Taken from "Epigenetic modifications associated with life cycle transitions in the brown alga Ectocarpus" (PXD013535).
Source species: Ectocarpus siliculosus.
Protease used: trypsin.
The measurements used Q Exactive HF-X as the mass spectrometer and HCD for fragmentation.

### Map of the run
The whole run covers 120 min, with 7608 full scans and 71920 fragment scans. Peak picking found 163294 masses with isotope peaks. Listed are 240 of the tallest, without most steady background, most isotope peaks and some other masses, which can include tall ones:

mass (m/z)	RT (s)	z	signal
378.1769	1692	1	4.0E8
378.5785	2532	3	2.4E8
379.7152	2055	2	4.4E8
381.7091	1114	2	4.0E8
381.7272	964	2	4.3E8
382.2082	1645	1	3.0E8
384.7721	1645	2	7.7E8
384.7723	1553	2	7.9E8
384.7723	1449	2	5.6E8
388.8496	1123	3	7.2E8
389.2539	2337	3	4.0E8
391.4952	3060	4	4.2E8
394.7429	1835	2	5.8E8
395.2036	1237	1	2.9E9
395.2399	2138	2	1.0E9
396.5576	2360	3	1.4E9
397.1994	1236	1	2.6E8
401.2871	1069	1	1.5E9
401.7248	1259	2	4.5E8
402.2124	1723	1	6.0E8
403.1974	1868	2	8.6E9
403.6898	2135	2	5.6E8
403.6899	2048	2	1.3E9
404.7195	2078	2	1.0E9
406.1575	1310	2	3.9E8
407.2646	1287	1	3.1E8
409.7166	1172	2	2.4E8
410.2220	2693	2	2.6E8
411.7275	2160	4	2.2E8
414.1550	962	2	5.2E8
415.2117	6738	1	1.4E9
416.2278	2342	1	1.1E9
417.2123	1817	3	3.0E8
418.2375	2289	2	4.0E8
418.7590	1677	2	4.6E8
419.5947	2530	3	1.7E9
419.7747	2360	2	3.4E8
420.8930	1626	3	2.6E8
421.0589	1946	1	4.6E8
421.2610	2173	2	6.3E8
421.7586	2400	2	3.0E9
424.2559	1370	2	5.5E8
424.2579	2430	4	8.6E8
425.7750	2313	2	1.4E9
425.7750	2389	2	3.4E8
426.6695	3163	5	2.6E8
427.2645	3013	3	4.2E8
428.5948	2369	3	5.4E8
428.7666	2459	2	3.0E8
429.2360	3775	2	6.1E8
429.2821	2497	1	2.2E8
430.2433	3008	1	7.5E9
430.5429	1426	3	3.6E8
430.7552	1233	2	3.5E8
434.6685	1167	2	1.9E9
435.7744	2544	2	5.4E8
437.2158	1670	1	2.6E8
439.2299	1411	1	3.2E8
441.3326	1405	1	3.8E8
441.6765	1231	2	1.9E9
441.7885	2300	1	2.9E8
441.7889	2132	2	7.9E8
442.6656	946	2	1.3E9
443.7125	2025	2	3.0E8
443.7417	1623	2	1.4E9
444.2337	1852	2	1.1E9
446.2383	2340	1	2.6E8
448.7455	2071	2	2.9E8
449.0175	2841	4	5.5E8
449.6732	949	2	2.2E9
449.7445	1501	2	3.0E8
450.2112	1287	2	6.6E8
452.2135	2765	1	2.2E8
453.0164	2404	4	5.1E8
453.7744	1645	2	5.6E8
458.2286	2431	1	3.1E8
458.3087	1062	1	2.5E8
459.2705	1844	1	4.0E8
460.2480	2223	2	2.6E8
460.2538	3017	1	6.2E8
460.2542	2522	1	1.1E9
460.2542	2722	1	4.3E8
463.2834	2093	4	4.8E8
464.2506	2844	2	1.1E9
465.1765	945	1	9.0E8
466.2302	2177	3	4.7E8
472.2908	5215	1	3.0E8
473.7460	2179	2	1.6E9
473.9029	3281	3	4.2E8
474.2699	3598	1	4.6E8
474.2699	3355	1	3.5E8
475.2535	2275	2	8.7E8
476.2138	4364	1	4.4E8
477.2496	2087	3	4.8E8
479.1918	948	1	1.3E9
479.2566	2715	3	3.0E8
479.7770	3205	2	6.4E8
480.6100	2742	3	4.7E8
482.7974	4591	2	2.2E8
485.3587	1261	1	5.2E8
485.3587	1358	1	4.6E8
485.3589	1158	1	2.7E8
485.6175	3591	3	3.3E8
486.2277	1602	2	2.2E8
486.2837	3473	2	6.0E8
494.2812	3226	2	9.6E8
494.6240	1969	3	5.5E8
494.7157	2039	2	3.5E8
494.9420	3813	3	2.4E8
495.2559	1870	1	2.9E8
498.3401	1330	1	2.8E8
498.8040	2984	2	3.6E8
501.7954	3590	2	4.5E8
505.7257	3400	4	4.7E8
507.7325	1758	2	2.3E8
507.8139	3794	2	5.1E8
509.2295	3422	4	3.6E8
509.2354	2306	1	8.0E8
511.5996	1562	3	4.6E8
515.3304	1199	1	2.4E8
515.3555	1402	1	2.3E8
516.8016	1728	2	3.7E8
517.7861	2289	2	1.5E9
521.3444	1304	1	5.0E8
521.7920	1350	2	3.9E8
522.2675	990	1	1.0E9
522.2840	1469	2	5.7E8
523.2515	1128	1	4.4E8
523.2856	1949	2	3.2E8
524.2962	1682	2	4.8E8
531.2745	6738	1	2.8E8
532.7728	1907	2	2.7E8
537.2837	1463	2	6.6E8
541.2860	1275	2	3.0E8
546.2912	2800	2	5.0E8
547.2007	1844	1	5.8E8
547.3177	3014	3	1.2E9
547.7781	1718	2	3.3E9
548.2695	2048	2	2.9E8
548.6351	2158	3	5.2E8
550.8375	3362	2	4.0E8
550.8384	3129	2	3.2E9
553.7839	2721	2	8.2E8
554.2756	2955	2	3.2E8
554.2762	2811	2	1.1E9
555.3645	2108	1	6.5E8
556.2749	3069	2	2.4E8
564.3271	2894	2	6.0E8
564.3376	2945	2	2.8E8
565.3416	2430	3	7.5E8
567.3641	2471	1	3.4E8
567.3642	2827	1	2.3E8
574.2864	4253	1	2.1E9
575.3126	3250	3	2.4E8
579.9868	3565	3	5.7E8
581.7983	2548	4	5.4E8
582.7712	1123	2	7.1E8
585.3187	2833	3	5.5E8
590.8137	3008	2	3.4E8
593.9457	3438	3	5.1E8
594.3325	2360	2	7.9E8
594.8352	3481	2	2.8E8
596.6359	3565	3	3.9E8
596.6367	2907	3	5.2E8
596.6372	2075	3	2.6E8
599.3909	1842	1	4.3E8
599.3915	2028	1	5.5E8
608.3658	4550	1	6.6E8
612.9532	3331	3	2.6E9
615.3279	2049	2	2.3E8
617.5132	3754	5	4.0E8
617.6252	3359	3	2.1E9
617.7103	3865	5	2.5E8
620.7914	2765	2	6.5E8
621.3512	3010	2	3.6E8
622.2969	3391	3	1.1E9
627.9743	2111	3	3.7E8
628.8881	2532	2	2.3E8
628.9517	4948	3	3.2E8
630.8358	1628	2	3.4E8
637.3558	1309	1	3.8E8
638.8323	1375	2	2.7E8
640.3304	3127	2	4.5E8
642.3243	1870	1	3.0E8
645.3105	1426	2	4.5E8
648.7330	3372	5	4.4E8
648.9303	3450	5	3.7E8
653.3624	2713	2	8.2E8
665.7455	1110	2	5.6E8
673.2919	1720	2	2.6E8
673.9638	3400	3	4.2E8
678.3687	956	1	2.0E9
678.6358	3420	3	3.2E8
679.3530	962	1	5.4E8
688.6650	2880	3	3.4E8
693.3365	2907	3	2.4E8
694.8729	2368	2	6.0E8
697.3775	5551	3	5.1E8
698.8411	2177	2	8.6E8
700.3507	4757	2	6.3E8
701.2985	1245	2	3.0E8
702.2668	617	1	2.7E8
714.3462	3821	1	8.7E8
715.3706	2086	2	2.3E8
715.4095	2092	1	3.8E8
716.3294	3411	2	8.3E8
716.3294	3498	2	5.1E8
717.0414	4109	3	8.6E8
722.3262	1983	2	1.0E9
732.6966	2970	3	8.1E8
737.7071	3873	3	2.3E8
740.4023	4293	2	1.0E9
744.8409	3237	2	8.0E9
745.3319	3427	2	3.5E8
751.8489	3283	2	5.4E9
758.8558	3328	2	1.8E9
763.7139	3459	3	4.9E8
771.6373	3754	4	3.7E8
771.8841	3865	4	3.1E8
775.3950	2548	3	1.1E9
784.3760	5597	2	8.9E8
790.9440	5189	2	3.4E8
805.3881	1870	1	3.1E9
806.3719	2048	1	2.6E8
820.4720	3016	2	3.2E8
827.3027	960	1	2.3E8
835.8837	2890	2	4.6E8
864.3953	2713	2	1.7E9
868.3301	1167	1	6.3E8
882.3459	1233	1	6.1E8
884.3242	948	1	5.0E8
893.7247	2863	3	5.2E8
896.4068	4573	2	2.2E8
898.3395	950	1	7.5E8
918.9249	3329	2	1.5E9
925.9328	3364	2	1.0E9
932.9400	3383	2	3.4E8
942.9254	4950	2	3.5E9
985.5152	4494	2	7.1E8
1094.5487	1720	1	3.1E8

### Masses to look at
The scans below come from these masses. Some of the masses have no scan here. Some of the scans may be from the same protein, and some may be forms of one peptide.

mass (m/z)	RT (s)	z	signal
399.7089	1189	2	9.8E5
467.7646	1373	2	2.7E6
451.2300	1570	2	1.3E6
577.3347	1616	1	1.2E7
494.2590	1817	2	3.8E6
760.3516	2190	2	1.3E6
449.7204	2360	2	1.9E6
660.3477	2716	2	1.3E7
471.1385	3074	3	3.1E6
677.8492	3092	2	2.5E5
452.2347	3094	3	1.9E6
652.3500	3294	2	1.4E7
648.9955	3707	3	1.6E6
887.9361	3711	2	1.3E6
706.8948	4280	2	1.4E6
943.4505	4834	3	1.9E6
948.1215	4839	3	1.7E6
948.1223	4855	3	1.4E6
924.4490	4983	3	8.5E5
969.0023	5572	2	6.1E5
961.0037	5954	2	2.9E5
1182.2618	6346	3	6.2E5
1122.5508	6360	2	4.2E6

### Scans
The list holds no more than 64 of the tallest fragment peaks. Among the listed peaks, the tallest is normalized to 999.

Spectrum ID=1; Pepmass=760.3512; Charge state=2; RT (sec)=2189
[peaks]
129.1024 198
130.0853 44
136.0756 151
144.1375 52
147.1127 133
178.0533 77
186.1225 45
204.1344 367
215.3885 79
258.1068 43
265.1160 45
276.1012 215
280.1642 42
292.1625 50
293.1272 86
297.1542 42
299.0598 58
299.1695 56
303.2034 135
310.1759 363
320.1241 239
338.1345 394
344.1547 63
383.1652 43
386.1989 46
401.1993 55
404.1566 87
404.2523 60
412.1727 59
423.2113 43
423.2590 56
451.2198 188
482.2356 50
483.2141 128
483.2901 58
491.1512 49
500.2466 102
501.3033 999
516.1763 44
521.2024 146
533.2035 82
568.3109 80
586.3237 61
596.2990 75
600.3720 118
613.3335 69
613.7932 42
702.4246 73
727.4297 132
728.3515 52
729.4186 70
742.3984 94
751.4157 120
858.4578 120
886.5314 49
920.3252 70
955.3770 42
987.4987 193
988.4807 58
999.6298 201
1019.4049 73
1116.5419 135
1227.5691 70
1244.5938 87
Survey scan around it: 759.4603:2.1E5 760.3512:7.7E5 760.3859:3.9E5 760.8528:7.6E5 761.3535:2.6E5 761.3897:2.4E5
Candidate peptides:
  AGM[+15.9949]QEEEEVPTVGK (very strong)
From: peptidylprolyl isomerase (Esi_0091_0062, D7G8Q7)
Marked peaks: y5 = 501.30 | y2 = 204.13 | b3 = 276.10 | y1-H2O = 129.10 | y9 = 987.50 | y10 = 1116.54 | y3 = 303.20 | y1 = 147.11 | y8 = 858.46 | y6 = 600.37 | b4 = 404.16 | y11 = 1244.59 | b5 = 533.20 | b9 = 1019.40 | y7 = 729.42 | y11-NH3 = 1227.57 | b8 = 920.33 | y4 = 404.25 | y5-H2O = 483.29 | precursor-CH4SO²⁺ = 728.35 | y2-H2O = 186.12 | y1-NH3 = 130.09 | b5-NH3 = 516.18 | int(QE) = 258.11 | y11-H2O²⁺ = 613.79

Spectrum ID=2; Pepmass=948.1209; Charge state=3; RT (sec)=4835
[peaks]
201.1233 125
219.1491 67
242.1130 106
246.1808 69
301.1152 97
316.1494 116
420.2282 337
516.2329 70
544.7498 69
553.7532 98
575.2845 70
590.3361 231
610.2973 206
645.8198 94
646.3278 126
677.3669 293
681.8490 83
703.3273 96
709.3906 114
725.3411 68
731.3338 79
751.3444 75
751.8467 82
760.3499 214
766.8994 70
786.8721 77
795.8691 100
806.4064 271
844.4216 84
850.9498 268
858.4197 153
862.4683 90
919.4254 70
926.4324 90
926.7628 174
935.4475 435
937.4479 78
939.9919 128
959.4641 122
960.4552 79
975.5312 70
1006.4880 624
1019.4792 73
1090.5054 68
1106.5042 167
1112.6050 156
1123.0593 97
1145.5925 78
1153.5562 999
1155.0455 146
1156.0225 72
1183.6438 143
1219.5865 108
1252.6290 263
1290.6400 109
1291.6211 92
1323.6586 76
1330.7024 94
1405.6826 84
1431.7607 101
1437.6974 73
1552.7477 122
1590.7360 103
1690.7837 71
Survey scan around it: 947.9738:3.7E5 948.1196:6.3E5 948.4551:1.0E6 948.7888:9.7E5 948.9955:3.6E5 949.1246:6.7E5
Candidate peptides:
  SLDAEDKVTM[+15.9949]LADGGAVFAEESGLC[+71.0371]VK (strong)
From: Peroxyredoxin (PRX5, D8LG20)
Marked peaks: y10 = 1153.56 | y9 = 1006.49 | y8 = 935.45 | y3 = 420.23 | y6 = 677.37 | y7 = 806.41 | y11 = 1252.63 | y5 = 590.34 | b15²⁺ = 760.35 | b11²⁺ = 610.30 | b10 = 1106.50 | b8 = 858.42 | y22-H2O²⁺ = 1155.05 | b2 = 201.12 | b9 = 959.46 | y15 = 1552.75 | b3 = 316.15 | b12 = 1290.64 | b11 = 1219.59 | b16 = 1590.74 | b16²⁺ = 795.87 | b10²⁺ = 553.75 | int(ADGG) = 301.12 | b13²⁺ = 703.33 | b12²⁺ = 645.82 | y13-H2O²⁺ = 681.85 | b15-NH3²⁺ = 751.85 | b16-H2O²⁺ = 786.87 | y12 = 1323.66 | b15-H2O²⁺ = 751.34 | y14 = 1437.70 | b5 = 516.23 | y2 = 246.18 | b10-H2O²⁺ = 544.75

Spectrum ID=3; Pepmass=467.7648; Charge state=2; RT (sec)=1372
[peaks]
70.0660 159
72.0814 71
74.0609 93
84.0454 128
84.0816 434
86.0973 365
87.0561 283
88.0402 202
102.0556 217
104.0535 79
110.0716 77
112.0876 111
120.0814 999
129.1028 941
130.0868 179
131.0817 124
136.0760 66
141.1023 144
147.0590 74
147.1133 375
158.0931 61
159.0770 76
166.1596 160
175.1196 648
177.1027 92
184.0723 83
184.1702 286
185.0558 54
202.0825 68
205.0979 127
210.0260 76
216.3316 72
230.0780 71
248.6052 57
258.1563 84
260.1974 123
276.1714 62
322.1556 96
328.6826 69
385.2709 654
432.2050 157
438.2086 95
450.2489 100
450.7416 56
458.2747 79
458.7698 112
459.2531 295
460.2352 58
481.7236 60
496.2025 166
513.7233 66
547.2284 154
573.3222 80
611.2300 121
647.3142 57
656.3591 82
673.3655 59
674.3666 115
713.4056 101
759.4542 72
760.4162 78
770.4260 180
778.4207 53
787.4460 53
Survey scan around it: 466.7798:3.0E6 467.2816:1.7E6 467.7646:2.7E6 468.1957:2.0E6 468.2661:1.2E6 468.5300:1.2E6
Candidate peptides: no reliable match

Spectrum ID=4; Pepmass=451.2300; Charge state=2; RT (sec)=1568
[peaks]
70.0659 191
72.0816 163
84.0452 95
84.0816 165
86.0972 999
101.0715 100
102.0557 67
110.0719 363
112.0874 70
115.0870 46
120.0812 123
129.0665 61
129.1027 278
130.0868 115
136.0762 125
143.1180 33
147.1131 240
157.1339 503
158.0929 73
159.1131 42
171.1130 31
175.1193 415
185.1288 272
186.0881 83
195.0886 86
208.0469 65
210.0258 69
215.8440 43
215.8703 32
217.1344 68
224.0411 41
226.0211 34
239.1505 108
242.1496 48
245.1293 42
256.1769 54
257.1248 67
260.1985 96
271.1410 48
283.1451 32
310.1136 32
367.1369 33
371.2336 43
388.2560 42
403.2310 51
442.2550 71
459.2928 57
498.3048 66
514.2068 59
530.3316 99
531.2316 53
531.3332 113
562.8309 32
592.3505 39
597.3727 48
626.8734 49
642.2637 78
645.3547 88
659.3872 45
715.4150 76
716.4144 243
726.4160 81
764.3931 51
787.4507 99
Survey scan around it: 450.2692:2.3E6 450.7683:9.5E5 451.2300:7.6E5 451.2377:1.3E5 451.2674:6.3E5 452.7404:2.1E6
Candidate peptides:
  HGN[+0.9840]GFQIK (very strong)
From: peptidylprolyl isomerase (Esi_0091_0062, D7G8Q7)
Marked peaks: imm(L/I) = 86.10 | imm(H) = 110.07 | y1-H2O = 129.10 | y1 = 147.11 | imm(K-NH3) = 84.08 | imm(F) = 120.08 | y1-NH3 = 130.09 | imm(Q) = 101.07 | y2 = 260.20 | imm(Q-NH3) = 84.05 | b2 = 195.09 | b6 = 642.26 | b5 = 514.21 | y7 = 764.39 | y3-NH3 = 371.23 | y3 = 388.26 | y5 = 592.35 | b4 = 367.14 | b3 = 310.11

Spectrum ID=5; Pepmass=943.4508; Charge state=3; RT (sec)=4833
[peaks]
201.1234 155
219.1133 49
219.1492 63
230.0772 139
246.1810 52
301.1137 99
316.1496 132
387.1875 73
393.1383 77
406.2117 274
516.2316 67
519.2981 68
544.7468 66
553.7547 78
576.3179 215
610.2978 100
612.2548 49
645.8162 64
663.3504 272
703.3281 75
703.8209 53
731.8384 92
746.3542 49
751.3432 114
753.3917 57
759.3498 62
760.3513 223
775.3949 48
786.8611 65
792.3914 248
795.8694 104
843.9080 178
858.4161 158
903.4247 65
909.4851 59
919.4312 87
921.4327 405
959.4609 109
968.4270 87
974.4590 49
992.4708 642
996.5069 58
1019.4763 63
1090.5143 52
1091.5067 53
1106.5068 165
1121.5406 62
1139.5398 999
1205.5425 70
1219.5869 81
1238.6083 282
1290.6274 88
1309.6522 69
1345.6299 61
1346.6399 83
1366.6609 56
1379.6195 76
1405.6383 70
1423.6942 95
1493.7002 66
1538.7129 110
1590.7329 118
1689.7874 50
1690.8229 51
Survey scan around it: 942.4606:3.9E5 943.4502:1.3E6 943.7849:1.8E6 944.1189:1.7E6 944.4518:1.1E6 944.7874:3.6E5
Relative to scan 2, the neutral mass is about 14.01 Da lighter. Shared peaks include that scan's b11²⁺, b12, b12²⁺, b13²⁺, b15²⁺, b16, b16²⁺ and y2. Moved by the same mass: that scan's y3 to 406.21, y5 to 576.32, y6 to 663.35, y7 to 792.39, y8 to 921.43.
Candidate peptides:
  SLDAEDKVTM[+15.9949]LADGGAVFAEESGLC[+57.0215]VK (very strong)
From: Peroxyredoxin (PRX5, D8LG20)
Marked peaks: y10 = 1139.54 | y9 = 992.47 | y8 = 921.43 | y11 = 1238.61 | y3 = 406.21 | y6 = 663.35 | y7 = 792.39 | b15²⁺ = 760.35 | y5 = 576.32 | b10 = 1106.51 | b8 = 858.42 | b2 = 201.12 | int(DGG) = 230.08 | b3 = 316.15 | b16 = 1590.73 | b15-H2O²⁺ = 751.34 | y15 = 1538.71 | b9 = 959.46 | b16²⁺ = 795.87 | b11²⁺ = 610.30 | int(ADGG) = 301.11 | y14 = 1423.69 | b14²⁺ = 731.84 | b12 = 1290.63 | b11 = 1219.59 | b10²⁺ = 553.75 | b13²⁺ = 703.33 | b4 = 387.19 | b13 = 1405.64 | y12 = 1309.65 | y4 = 519.30 | b5 = 516.23 | b10-H2O²⁺ = 544.75 | b16-H2O²⁺ = 786.86 | y8-H2O = 903.42 | b12²⁺ = 645.82 | b7 = 759.35 | y10-H2O = 1121.54 | y13 = 1366.66 | y2 = 246.18 | b17 = 1689.79 | y9-H2O = 974.46 | int(FA) = 219.11

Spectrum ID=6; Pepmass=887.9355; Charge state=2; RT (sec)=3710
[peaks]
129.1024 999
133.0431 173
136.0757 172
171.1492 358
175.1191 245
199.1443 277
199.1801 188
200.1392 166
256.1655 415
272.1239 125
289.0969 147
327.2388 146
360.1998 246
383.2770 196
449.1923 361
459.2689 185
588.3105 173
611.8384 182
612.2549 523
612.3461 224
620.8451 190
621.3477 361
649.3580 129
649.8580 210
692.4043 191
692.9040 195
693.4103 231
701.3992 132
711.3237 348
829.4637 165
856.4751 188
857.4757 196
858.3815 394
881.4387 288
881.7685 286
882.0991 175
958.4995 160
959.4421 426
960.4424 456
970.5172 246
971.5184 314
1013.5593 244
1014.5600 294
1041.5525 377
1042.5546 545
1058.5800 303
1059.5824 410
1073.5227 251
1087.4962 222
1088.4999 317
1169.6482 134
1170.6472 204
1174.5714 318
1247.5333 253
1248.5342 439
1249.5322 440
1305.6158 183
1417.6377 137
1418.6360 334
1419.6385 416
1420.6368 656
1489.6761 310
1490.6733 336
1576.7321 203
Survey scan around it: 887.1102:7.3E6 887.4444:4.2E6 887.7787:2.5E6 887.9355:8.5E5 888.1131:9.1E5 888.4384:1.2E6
Candidate peptides:
  VVGVDMTDEQLEVANR (very strong)
From: Arsenite methyltransferase (Esi_0180_0016, D7FNT5)
Marked peaks: y12 = 1420.64 | b3 = 256.17 | a2 = 171.15 | y10 = 1174.57 | b2 = 199.14 | y9 = 1073.52 | y3 = 360.20 | y1 = 175.12 | y14 = 1576.73 | y4 = 459.27 | y11 = 1305.62 | y5 = 588.31 | y8 = 958.50 | y6 = 701.40 | int(GVD) = 272.12

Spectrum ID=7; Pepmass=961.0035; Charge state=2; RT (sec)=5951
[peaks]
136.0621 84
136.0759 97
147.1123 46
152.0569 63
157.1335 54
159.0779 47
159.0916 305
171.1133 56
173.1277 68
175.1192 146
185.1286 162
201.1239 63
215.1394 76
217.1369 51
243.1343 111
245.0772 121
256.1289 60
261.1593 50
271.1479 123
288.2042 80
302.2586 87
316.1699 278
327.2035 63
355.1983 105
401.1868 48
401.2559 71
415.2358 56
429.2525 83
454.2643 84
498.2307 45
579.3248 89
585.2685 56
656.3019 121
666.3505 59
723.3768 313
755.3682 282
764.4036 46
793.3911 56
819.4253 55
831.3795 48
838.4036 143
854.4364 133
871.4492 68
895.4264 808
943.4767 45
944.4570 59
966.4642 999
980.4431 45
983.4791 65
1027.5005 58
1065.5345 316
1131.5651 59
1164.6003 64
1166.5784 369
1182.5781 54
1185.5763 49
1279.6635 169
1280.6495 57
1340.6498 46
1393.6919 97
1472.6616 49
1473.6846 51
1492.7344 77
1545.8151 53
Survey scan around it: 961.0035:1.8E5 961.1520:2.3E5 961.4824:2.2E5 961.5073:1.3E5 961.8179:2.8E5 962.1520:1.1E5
Candidate peptides:
  LAMIVNDGTIEKLFLED (very strong)
From: Peroxyredoxin (PRX5, D8LG20)
Marked peaks: b3 = 316.17 | y11 = 1279.66 | b2 = 185.13 | y2-H2O = 245.08 | y12 = 1393.69 | b4 = 429.25 | y13 = 1492.73 | a4 = 401.26 | y10 = 1164.60 | a2 = 157.13 | b14 = 1545.82 | y6 = 764.40

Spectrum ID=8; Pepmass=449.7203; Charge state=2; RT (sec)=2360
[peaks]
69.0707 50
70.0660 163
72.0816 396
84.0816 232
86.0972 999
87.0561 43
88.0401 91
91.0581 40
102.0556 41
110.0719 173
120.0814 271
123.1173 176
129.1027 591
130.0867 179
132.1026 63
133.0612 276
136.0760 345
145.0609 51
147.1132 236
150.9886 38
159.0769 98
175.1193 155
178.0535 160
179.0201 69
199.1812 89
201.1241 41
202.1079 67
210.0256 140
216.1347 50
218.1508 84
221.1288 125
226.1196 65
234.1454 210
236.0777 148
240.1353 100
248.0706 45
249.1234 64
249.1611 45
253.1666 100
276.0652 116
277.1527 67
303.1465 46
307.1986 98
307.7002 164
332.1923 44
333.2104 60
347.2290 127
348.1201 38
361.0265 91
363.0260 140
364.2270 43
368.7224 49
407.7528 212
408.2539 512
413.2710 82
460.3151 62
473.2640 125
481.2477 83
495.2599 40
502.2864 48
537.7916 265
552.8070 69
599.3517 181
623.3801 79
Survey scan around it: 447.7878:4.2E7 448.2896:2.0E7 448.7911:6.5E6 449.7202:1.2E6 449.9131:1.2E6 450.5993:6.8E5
Candidate peptides:
  DC[+57.0215]YIISK (very strong)
From: Arsenite methyltransferase (Esi_0180_0016, D7FNT5)
Marked peaks: imm(L/I) = 86.10 | y1-H2O = 129.10 | imm(Y) = 136.08 | y1 = 147.11 | imm(K-NH3) = 84.08 | y2 = 234.15 | y1-NH3 = 130.09 | y3 = 347.23 | b2 = 276.07 | a1 = 88.04 | y5 = 623.38 | y4 = 460.32 | y2-H2O = 216.13 | a2 = 248.07

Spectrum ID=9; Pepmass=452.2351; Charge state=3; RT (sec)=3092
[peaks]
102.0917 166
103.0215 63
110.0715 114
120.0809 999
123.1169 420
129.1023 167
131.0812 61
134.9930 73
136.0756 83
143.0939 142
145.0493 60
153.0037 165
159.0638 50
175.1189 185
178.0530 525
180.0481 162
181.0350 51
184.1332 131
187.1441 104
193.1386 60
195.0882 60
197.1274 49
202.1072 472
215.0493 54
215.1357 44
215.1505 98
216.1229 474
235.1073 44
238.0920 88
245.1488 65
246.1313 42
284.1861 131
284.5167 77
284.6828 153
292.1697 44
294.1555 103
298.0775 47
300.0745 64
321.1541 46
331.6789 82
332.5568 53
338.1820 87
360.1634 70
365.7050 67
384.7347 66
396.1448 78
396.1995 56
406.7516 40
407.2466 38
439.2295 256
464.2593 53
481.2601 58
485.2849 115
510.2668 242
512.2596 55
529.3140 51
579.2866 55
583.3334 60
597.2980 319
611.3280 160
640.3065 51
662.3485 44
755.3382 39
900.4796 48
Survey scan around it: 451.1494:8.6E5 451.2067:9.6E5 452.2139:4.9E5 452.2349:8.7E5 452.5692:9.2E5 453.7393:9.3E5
Candidate peptides:
  VGHIGFFSATYR (very strong)
From: Arsenite methyltransferase (Esi_0180_0016, D7FNT5)
Marked peaks: imm(F) = 120.08 | y5 = 597.30 | y3 = 439.23 | y4 = 510.27 | y1 = 175.12 | a2 = 129.10 | b6 = 611.33 | imm(H) = 110.07 | b3 = 294.16 | y2 = 338.18 | imm(Y) = 136.08 | a6 = 583.33 | y5-H2O = 579.29 | b5 = 464.26 | y2-NH3 = 321.15

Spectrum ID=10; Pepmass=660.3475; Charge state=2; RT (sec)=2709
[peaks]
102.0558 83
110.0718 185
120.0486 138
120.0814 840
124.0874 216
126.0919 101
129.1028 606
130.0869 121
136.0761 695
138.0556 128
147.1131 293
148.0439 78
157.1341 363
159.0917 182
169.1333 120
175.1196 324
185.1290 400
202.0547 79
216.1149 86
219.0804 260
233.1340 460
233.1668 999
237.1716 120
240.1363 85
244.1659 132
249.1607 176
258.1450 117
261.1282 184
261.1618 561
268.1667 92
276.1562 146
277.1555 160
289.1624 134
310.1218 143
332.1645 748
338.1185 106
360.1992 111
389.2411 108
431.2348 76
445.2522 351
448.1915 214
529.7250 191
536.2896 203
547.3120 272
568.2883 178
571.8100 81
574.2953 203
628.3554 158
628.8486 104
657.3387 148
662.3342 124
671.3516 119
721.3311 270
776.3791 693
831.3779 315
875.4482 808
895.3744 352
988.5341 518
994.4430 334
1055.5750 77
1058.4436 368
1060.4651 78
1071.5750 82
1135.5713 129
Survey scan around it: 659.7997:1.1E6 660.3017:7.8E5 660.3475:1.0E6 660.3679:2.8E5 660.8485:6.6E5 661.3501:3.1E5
Candidate peptides:
  LAM[+15.9949]IVNDGTIEK (very strong)
From: Peroxyredoxin (PRX5, D8LG20)
Marked peaks: y8 = 875.45 | b3 = 332.16 | y7 = 776.38 | y1-H2O = 129.10 | y9 = 988.53 | b2 = 185.13 | a2 = 157.13 | b4 = 445.25 | y1 = 147.11 | y5 = 547.31 | y10-CH4SO²⁺ = 536.29 | y10²⁺ = 568.29 | y2 = 276.16 | y10 = 1135.57 | y6 = 662.33 | y1-NH3 = 130.09 | y2-H2O = 258.15 | int(M[+15.9949]IV) = 360.20 | y3 = 389.24 | b3-CH4SO = 268.17 | imm(E) = 102.06 | y10-CH4SO = 1071.58 | int(AM[+15.9949]IV) = 431.23

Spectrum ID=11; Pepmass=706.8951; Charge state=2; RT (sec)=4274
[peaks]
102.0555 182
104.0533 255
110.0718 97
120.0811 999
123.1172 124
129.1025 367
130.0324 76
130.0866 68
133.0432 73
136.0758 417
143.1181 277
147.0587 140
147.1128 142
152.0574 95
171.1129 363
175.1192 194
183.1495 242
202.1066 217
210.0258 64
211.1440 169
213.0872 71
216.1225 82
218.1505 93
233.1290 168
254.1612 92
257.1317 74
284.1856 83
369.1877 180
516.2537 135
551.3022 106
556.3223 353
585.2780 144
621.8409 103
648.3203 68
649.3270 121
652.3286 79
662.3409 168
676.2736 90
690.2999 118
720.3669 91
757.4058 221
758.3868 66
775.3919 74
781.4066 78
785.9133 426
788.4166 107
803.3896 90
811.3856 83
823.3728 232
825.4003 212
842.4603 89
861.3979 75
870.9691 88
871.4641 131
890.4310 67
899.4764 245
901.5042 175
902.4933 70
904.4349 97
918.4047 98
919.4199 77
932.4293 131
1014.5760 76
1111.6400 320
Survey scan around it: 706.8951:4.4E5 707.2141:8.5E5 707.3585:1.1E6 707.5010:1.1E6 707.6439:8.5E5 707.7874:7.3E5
Candidate peptides:
  AVMPLLNDEVIAK (very strong)
From: Arsenite methyltransferase (Esi_0180_0016, D7FNT5)
Marked peaks: y1-H2O = 129.10 | b2 = 171.11 | y10²⁺ = 556.32 | y10 = 1111.64 | a2 = 143.12 | imm(M) = 104.05 | imm(E) = 102.06 | y8 = 901.50 | y1 = 147.11 | y7 = 788.42 | y11²⁺ = 621.84 | y2 = 218.15 | y9 = 1014.58 | y1-NH3 = 130.09

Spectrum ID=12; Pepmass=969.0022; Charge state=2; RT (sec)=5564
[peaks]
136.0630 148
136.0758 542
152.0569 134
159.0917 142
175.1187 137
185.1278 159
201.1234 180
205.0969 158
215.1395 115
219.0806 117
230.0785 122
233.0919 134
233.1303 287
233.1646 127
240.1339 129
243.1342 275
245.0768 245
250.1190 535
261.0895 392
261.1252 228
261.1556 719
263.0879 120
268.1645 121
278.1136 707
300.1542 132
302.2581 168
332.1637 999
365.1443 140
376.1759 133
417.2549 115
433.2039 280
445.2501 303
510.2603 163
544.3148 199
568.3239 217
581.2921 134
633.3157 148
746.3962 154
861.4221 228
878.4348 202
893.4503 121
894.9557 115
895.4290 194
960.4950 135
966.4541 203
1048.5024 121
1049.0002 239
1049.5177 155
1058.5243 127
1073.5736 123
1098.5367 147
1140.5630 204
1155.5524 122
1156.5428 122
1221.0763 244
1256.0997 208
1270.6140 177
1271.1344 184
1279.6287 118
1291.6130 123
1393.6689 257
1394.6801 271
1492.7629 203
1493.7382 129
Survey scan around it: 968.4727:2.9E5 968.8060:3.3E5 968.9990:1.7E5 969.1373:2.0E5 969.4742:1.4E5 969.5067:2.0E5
Compared with scan 7, this peptide measures about 16.00 Da heavier. Shared peaks include that scan's b2, y12 and y13. Shifted by that mass: scan 7's b3 to 332.16, b4 to 445.25.
Candidate peptides:
  LAM[+15.9949]IVNDGTIEKLFLED (very strong)
From: Peroxyredoxin (PRX5, D8LG20)
Marked peaks: b3 = 332.16 | b4 = 445.25 | y12+i = 1394.68 | y12 = 1393.67 | y2-H2O = 245.08 | y13 = 1492.76 | b5 = 544.31 | b2 = 185.13 | y6-H2O = 746.40 | precursor-NH3²⁺ = 960.50 | y3 = 376.18 | b11-NH3 = 1156.54 | b11-H2O = 1155.55 | y7 = 893.45 | b3-CH4SO = 268.16 | y2 = 263.09 | y11 = 1279.63 | a4 = 417.25

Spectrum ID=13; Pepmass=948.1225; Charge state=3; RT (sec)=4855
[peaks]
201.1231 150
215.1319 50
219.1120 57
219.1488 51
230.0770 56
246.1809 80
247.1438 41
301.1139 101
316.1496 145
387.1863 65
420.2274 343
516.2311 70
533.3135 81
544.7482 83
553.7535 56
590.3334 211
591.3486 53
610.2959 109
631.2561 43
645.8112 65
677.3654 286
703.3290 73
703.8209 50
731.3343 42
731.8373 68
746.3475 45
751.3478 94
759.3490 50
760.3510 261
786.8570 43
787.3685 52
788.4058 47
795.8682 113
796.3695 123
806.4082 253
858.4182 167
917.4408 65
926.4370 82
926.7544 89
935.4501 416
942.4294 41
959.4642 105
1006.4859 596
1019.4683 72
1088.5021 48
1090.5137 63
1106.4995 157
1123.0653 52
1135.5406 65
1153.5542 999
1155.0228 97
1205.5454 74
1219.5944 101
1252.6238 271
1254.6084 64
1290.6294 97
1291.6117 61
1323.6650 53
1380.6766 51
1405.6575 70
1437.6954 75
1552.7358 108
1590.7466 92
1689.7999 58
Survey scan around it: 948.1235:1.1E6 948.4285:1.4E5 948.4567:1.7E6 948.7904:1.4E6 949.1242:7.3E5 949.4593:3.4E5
The same precursor as scan 2 and at about the same time. Recurring here: scan 2's y7, y8, y9, y10, y11, y12, y14 and y15.
Candidate peptides:
  SLDAEDKVTM[+15.9949]LADGGAVFAEESGLC[+71.0371]VK (strong)
From: Peroxyredoxin (PRX5, D8LG20)
Marked peaks: y10 = 1153.55 | y9 = 1006.49 | y8 = 935.45 | y3 = 420.23 | y6 = 677.37 | y11 = 1252.62 | b15²⁺ = 760.35 | y7 = 806.41 | y5 = 590.33 | b8 = 858.42 | b10 = 1106.50 | b2 = 201.12 | b3 = 316.15 | b16²⁺+i = 796.37 | b16²⁺ = 795.87 | b11²⁺ = 610.30 | y15 = 1552.74 | b9 = 959.46 | int(ADGG) = 301.11 | b11 = 1219.59 | b12 = 1290.63 | b15-H2O²⁺ = 751.35 | b16 = 1590.75 | b10-H2O²⁺ = 544.75 | y4 = 533.31 | y2 = 246.18 | y14 = 1437.70 | b13²⁺ = 703.33 | b13 = 1405.66 | b5 = 516.23 | b14²⁺ = 731.84 | y8-H2O = 917.44 | b12²⁺ = 645.81 | y10-H2O = 1135.54 | b4 = 387.19 | b17 = 1689.80 | int(FA) = 219.11 | b10²⁺ = 553.75 | int(DGG) = 230.08 | y12 = 1323.67 | y13 = 1380.68 | int(VF-CO) = 219.15 | b7 = 759.35 | b10-H2O = 1088.50 | y7-H2O = 788.41 | b6 = 631.26 | b16-H2O²⁺ = 786.86 | int(VF) = 247.14

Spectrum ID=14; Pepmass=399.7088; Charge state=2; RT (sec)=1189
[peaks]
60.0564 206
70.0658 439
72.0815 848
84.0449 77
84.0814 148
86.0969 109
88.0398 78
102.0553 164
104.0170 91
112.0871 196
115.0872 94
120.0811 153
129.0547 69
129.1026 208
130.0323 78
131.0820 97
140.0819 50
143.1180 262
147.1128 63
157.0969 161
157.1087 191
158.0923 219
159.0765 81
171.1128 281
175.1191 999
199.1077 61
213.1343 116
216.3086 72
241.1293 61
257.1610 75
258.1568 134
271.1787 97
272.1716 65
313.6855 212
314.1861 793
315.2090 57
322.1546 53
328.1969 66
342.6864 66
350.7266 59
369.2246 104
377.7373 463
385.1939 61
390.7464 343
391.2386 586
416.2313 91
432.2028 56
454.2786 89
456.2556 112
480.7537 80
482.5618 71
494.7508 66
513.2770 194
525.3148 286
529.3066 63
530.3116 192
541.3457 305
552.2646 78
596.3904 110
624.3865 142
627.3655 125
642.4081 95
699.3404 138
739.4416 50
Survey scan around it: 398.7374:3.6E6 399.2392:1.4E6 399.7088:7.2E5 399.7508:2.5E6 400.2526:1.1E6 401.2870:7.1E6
Candidate peptides:
  VGEGPSPR (very strong)
From: peptidylprolyl isomerase (Esi_0091_0062, D7G8Q7)
Marked peaks: y1 = 175.12 | imm(V) = 72.08 | imm(P) = 70.07 | y1-NH3 = 158.09 | a2 = 129.10 | imm(R-NH3) = 112.09 | y5 = 513.28 | y1-H2O = 157.11 | imm(E) = 102.06 | b2 = 157.10 | y7 = 699.34 | y4 = 456.26 | imm(E-H2O) = 84.04 | y2 = 272.17

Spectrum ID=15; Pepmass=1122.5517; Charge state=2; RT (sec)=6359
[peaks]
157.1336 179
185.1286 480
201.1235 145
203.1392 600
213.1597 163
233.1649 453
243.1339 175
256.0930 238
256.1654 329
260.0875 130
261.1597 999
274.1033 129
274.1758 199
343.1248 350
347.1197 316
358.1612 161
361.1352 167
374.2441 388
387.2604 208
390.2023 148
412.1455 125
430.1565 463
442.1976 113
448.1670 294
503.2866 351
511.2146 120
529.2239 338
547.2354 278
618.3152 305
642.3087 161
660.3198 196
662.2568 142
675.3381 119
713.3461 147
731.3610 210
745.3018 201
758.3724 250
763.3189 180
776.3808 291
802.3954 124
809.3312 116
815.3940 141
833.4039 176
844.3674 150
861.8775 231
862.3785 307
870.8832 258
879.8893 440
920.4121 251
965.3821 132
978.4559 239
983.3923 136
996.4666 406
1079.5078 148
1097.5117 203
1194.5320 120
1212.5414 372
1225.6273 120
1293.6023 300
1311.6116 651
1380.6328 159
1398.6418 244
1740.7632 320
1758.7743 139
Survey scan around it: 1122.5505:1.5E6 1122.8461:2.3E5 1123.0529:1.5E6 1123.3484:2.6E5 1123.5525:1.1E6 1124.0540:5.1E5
Candidate peptides:
  LFLEDGTGYTDVSSGDTVLAAL (very strong)
From: Peroxyredoxin (PRX5, D8LG20)
Marked peaks: b2 = 261.16 | b12 = 1311.61 | y2 = 203.14 | y2-H2O = 185.13 | a2 = 233.16 | b9 = 996.47 | b3 = 374.24 | b11 = 1212.54 | b4 = 503.29 | y3-H2O = 256.17 | b17-H2O = 1740.76 | int(SSGD) = 347.12 | b5 = 618.32 | b12-H2O = 1293.60 | b7 = 776.38 | b7-H2O = 758.37 | b13 = 1398.64 | b9-H2O = 978.46 | int(DGT-H2O) = 256.09 | y4 = 387.26 | b10 = 1097.51 | y3 = 274.18 | b8 = 833.40 | int(LE) = 243.13 | int(SGDT) = 361.14 | int(VL) = 213.16 | int(LED) = 358.16 | b13-H2O = 1380.63 | int(FLE) = 390.20 | b10-H2O = 1079.51 | int(TV) = 201.12 | b8-H2O = 815.39 | b17 = 1758.77 | int(SGD) = 260.09 | int(DGT) = 274.10 | b11-H2O = 1194.53 | b6 = 675.34

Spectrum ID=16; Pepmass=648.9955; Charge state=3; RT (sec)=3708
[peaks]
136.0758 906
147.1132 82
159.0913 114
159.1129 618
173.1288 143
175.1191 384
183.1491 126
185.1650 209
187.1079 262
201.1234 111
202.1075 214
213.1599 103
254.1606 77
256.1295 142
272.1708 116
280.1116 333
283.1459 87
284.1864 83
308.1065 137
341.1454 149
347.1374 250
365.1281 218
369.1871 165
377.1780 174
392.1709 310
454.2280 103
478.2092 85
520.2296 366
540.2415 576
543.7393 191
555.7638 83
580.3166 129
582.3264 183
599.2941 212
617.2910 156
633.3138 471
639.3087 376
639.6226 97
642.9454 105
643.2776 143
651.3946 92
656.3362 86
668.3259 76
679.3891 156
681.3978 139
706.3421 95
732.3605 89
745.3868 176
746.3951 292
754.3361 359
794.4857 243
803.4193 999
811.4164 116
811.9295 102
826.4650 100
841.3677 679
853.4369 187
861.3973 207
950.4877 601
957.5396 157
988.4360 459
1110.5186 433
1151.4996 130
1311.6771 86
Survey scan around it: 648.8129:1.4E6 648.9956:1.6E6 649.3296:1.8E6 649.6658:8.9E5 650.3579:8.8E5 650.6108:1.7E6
Candidate peptides:
  VLKPGGELYFSDVYSDR (very strong)
From: Arsenite methyltransferase (Esi_0180_0016, D7FNT5)
Marked peaks: imm(Y) = 136.08 | y7 = 841.37 | y4 = 540.24 | y8 = 988.44 | y1 = 175.12 | y5 = 639.31 | y6 = 754.34 | a2 = 185.17 | y3 = 377.18 | b9 = 957.54 | int(PGGELY) = 617.29 | int(PGGE) = 341.15 | b7 = 681.40 | y9 = 1151.50 | b2 = 213.16 | int(PGGEL) = 454.23
Likely also present: SVC[+57.0215]FGLLQGC[+57.0215]R (2+, m/z 648.81): b2 = 187.11 | b3 = 347.14 | y3 = 392.17 | y4 = 520.23 | y5 = 633.31 | y6 = 746.40 | y7 = 803.42 | y8 = 950.49 | y9 = 1110.52

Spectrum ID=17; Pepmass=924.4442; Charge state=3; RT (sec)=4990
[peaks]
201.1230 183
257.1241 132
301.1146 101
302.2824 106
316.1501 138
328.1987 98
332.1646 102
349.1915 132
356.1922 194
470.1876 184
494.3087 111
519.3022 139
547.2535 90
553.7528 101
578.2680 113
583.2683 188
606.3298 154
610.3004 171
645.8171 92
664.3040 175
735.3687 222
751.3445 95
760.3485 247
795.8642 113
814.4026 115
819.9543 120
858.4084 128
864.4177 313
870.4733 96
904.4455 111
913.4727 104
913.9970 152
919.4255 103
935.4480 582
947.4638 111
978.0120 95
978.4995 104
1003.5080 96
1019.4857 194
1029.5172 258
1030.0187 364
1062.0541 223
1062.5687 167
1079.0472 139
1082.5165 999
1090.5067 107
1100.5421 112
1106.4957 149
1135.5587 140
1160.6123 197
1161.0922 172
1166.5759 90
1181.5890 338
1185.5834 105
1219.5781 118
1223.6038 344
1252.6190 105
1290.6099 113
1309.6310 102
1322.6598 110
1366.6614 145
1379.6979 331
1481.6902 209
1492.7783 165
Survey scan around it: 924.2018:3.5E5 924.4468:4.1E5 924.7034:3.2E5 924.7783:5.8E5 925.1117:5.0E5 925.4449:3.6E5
Against scan 5, this peptide measures about 57.02 Da lighter. The peaks in common include scan 5's b10, b10²⁺, b11, b11²⁺, b12, b12²⁺, b15²⁺ and b16²⁺. Moved by the same mass: that scan's y3 to 349.19, y5 to 519.30, y6 to 606.33, y7 to 735.37, y8 to 864.42.
Candidate peptides:
  SLDAEDKVTM[+15.9949]LADGGAVFAEESGLCVK (very strong)
From: Peroxyredoxin (PRX5, D8LG20)
Marked peaks: y10 = 1082.52 | y9 = 935.45 | y11 = 1181.59 | y8 = 864.42 | b15²⁺ = 760.35 | y7 = 735.37 | y15 = 1481.69 | b2 = 201.12 | b11²⁺ = 610.30 | y6 = 606.33 | b10 = 1106.50 | y14 = 1366.66 | y5 = 519.30 | b3 = 316.15 | y3 = 349.19 | b8 = 858.41 | b11 = 1219.58 | b16²⁺ = 795.86 | b12 = 1290.61 | y12 = 1252.62 | y3-NH3 = 332.16 | y13 = 1309.63 | int(ADGG) = 301.11 | b10²⁺ = 553.75 | b15-H2O²⁺ = 751.34 | b12²⁺ = 645.82

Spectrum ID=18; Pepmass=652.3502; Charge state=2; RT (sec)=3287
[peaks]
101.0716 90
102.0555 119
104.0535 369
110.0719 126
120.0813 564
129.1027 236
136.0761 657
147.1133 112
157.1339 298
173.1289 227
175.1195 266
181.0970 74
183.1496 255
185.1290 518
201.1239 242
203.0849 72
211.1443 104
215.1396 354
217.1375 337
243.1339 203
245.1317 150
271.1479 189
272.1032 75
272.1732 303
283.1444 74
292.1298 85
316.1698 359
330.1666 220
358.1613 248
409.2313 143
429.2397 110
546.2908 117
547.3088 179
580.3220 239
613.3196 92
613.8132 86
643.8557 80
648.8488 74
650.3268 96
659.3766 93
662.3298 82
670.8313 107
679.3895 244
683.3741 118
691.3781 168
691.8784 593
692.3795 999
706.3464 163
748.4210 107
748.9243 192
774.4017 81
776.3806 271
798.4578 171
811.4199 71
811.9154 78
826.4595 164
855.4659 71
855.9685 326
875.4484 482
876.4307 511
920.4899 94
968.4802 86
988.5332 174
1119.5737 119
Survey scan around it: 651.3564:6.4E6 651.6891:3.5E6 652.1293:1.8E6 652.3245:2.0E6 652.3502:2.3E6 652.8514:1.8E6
Compared with scan 10, this peptide measures about 15.99 Da lighter. The peaks in common include that scan's b2, y1, y5, y7, y8 and y9. Moved by the same mass: scan 10's b3 to 316.17, y10 to 1119.57.
Candidate peptides:
  LAMIVNDGTIEK (very strong)
From: Peroxyredoxin (PRX5, D8LG20)
Marked peaks: b2 = 185.13 | y8 = 875.45 | imm(M) = 104.05 | b3 = 316.17 | a2 = 157.13 | y7 = 776.38 | y1-H2O = 129.10 | y5 = 547.31 | y9 = 988.53 | imm(E) = 102.06 | y10 = 1119.57 | y1 = 147.11

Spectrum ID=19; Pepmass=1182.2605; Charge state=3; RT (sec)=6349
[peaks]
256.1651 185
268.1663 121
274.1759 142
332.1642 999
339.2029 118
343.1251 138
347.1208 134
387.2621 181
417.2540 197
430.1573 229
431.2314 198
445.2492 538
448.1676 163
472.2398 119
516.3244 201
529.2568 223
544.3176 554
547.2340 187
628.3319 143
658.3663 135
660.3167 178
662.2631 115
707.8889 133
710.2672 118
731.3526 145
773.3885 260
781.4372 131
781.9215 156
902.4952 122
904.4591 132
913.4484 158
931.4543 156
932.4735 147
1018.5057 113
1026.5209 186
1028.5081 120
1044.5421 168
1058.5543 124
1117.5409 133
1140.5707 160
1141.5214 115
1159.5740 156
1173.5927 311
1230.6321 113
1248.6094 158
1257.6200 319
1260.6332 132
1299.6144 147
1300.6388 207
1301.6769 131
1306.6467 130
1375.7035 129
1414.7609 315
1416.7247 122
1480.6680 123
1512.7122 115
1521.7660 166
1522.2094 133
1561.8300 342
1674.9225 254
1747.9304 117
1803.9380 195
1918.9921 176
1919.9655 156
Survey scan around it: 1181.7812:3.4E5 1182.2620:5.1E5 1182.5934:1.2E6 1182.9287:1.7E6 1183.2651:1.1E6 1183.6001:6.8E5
Relative to scan 12, the neutral mass is about 1607.77 Da heavier. Shared peaks include that scan's b3, b4 and b5.
Candidate peptides:
  LAM[+15.9949]IVNDGTIEKLFLEDGTGYTDVSSGDTVLAAL (very strong)
From: Peroxyredoxin (PRX5, D8LG20)
Marked peaks: b3 = 332.16 | b5 = 544.32 | b4 = 445.25 | b14 = 1561.83 | b13 = 1414.76 | b11 = 1173.59 | b7 = 773.39 | b15 = 1674.92 | a5 = 516.32 | int(AM[+15.9949]IV) = 431.23 | a4 = 417.25 | b16 = 1803.94 | b10-H2O = 1026.52 | y3-H2O = 256.17 | y4 = 387.26 | b17 = 1918.99 | b10 = 1044.54 | b21-NH3²⁺ = 1140.57 | b9-H2O = 913.45 | b9 = 931.45 | y3 = 274.18 | b6 = 658.37 | int(SSGD) = 347.12 | b13²⁺ = 707.89 | b12 = 1301.68 | b24²⁺ = 1306.65 | b20-H2O²⁺ = 1058.55 | b16²⁺ = 902.50 | b3-CH4SO = 268.17 | y13-H2O = 1230.63

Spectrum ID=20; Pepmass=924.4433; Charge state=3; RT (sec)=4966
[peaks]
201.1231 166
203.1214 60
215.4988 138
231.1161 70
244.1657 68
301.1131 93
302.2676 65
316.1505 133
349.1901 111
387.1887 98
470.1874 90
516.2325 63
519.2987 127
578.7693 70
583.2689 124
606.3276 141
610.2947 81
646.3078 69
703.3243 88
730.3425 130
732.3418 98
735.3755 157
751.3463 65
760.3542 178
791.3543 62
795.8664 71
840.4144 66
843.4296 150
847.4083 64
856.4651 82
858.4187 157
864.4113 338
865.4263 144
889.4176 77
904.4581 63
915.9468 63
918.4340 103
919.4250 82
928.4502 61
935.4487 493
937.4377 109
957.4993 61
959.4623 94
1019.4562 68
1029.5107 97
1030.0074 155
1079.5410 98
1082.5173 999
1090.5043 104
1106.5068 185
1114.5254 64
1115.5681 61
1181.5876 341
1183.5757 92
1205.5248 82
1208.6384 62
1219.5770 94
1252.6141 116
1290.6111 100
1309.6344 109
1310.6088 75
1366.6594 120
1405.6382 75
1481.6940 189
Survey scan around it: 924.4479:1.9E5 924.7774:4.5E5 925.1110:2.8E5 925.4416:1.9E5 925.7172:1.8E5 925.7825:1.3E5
The same precursor as scan 17 and at about the same time. The peaks in common include that scan's y8, y9, y10, y11, y12, y13, y14 and y15.
Candidate peptides:
  SLDAEDKVTM[+15.9949]LADGGAVFAEESGLCVK (very strong)
From: Peroxyredoxin (PRX5, D8LG20)
Marked peaks: y10 = 1082.52 | y9 = 935.45 | y11 = 1181.59 | y8 = 864.41 | y15 = 1481.69 | b10 = 1106.51 | b15²⁺ = 760.35 | b2 = 201.12 | b8 = 858.42 | y7 = 735.38 | y6 = 606.33 | b3 = 316.15 | y5 = 519.30 | y14 = 1366.66 | y12 = 1252.61 | y3 = 349.19 | y13 = 1309.63 | precursor-H2O³⁺ = 918.43 | b12 = 1290.61 | b4 = 387.19 | y15-H2O²⁺ = 732.34 | b9 = 959.46 | b11 = 1219.58 | int(ADGG) = 301.11 | b13²⁺ = 703.32 | b11²⁺ = 610.29 | b13 = 1405.64 | b16²⁺ = 795.87 | b8-H2O = 840.41 | b15-H2O²⁺ = 751.35 | b5 = 516.23

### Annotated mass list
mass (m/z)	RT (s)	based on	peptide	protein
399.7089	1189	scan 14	VGEGPSPR	peptidylprolyl isomerase (D7G8Q7)
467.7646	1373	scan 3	not assigned	-
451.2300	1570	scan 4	HGN[+0.9840]GFQIK	peptidylprolyl isomerase (D7G8Q7)
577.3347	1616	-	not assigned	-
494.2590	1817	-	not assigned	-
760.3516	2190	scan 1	AGM[+15.9949]QEEEEVPTVGK	peptidylprolyl isomerase (D7G8Q7)
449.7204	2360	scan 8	DC[+57.0215]YIISK	Arsenite methyltransferase (D7FNT5)
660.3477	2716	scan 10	LAM[+15.9949]IVNDGTIEK	PRX5
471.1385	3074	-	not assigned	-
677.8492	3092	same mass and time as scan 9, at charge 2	VGHIGFFSATYR	Arsenite methyltransferase (D7FNT5)
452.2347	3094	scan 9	VGHIGFFSATYR	Arsenite methyltransferase (D7FNT5)
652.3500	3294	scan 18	LAMIVNDGTIEK	PRX5
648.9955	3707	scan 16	VLKPGGELYFSDVYSDR	Arsenite methyltransferase (D7FNT5)
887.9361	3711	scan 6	VVGVDMTDEQLEVANR	Arsenite methyltransferase (D7FNT5)
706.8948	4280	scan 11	AVMPLLNDEVIAK	Arsenite methyltransferase (D7FNT5)
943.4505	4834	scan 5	SLDAEDKVTM[+15.9949]LADGGAVFAEESGLC[+57.0215]VK	PRX5
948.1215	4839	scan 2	SLDAEDKVTM[+15.9949]LADGGAVFAEESGLC[+71.0371]VK	PRX5
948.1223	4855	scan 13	SLDAEDKVTM[+15.9949]LADGGAVFAEESGLC[+71.0371]VK	PRX5
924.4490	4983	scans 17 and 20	SLDAEDKVTM[+15.9949]LADGGAVFAEESGLCVK	PRX5
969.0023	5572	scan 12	LAM[+15.9949]IVNDGTIEKLFLED	PRX5
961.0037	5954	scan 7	LAMIVNDGTIEKLFLED	PRX5
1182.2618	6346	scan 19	LAM[+15.9949]IVNDGTIEKLFLEDGTGYTDVSSGDTVLAAL	PRX5
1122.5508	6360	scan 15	LFLEDGTGYTDVSSGDTVLAAL	PRX5

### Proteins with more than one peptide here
- Scans 1, 4 and 14: 3 peptides of peptidylprolyl isomerase (Esi_0091_0062, D7G8Q7). These scans cover residues 107-120, 133-140 and 178-185 of its 325 residues.
- Scans 2, 5, 7, 10, 12, 13, 15, 17, 18, 19 and 20: 5 peptides of Peroxyredoxin (PRX5, D8LG20). These scans cover residues 134-160 and 172-205 of its 205 residues.
- Scans 6, 8, 9, 11 and 16: 5 peptides of Arsenite methyltransferase (Esi_0180_0016, D7FNT5). These scans cover residues 113-125, 152-158, 166-181, 242-258 and 315-326 of its 439 residues.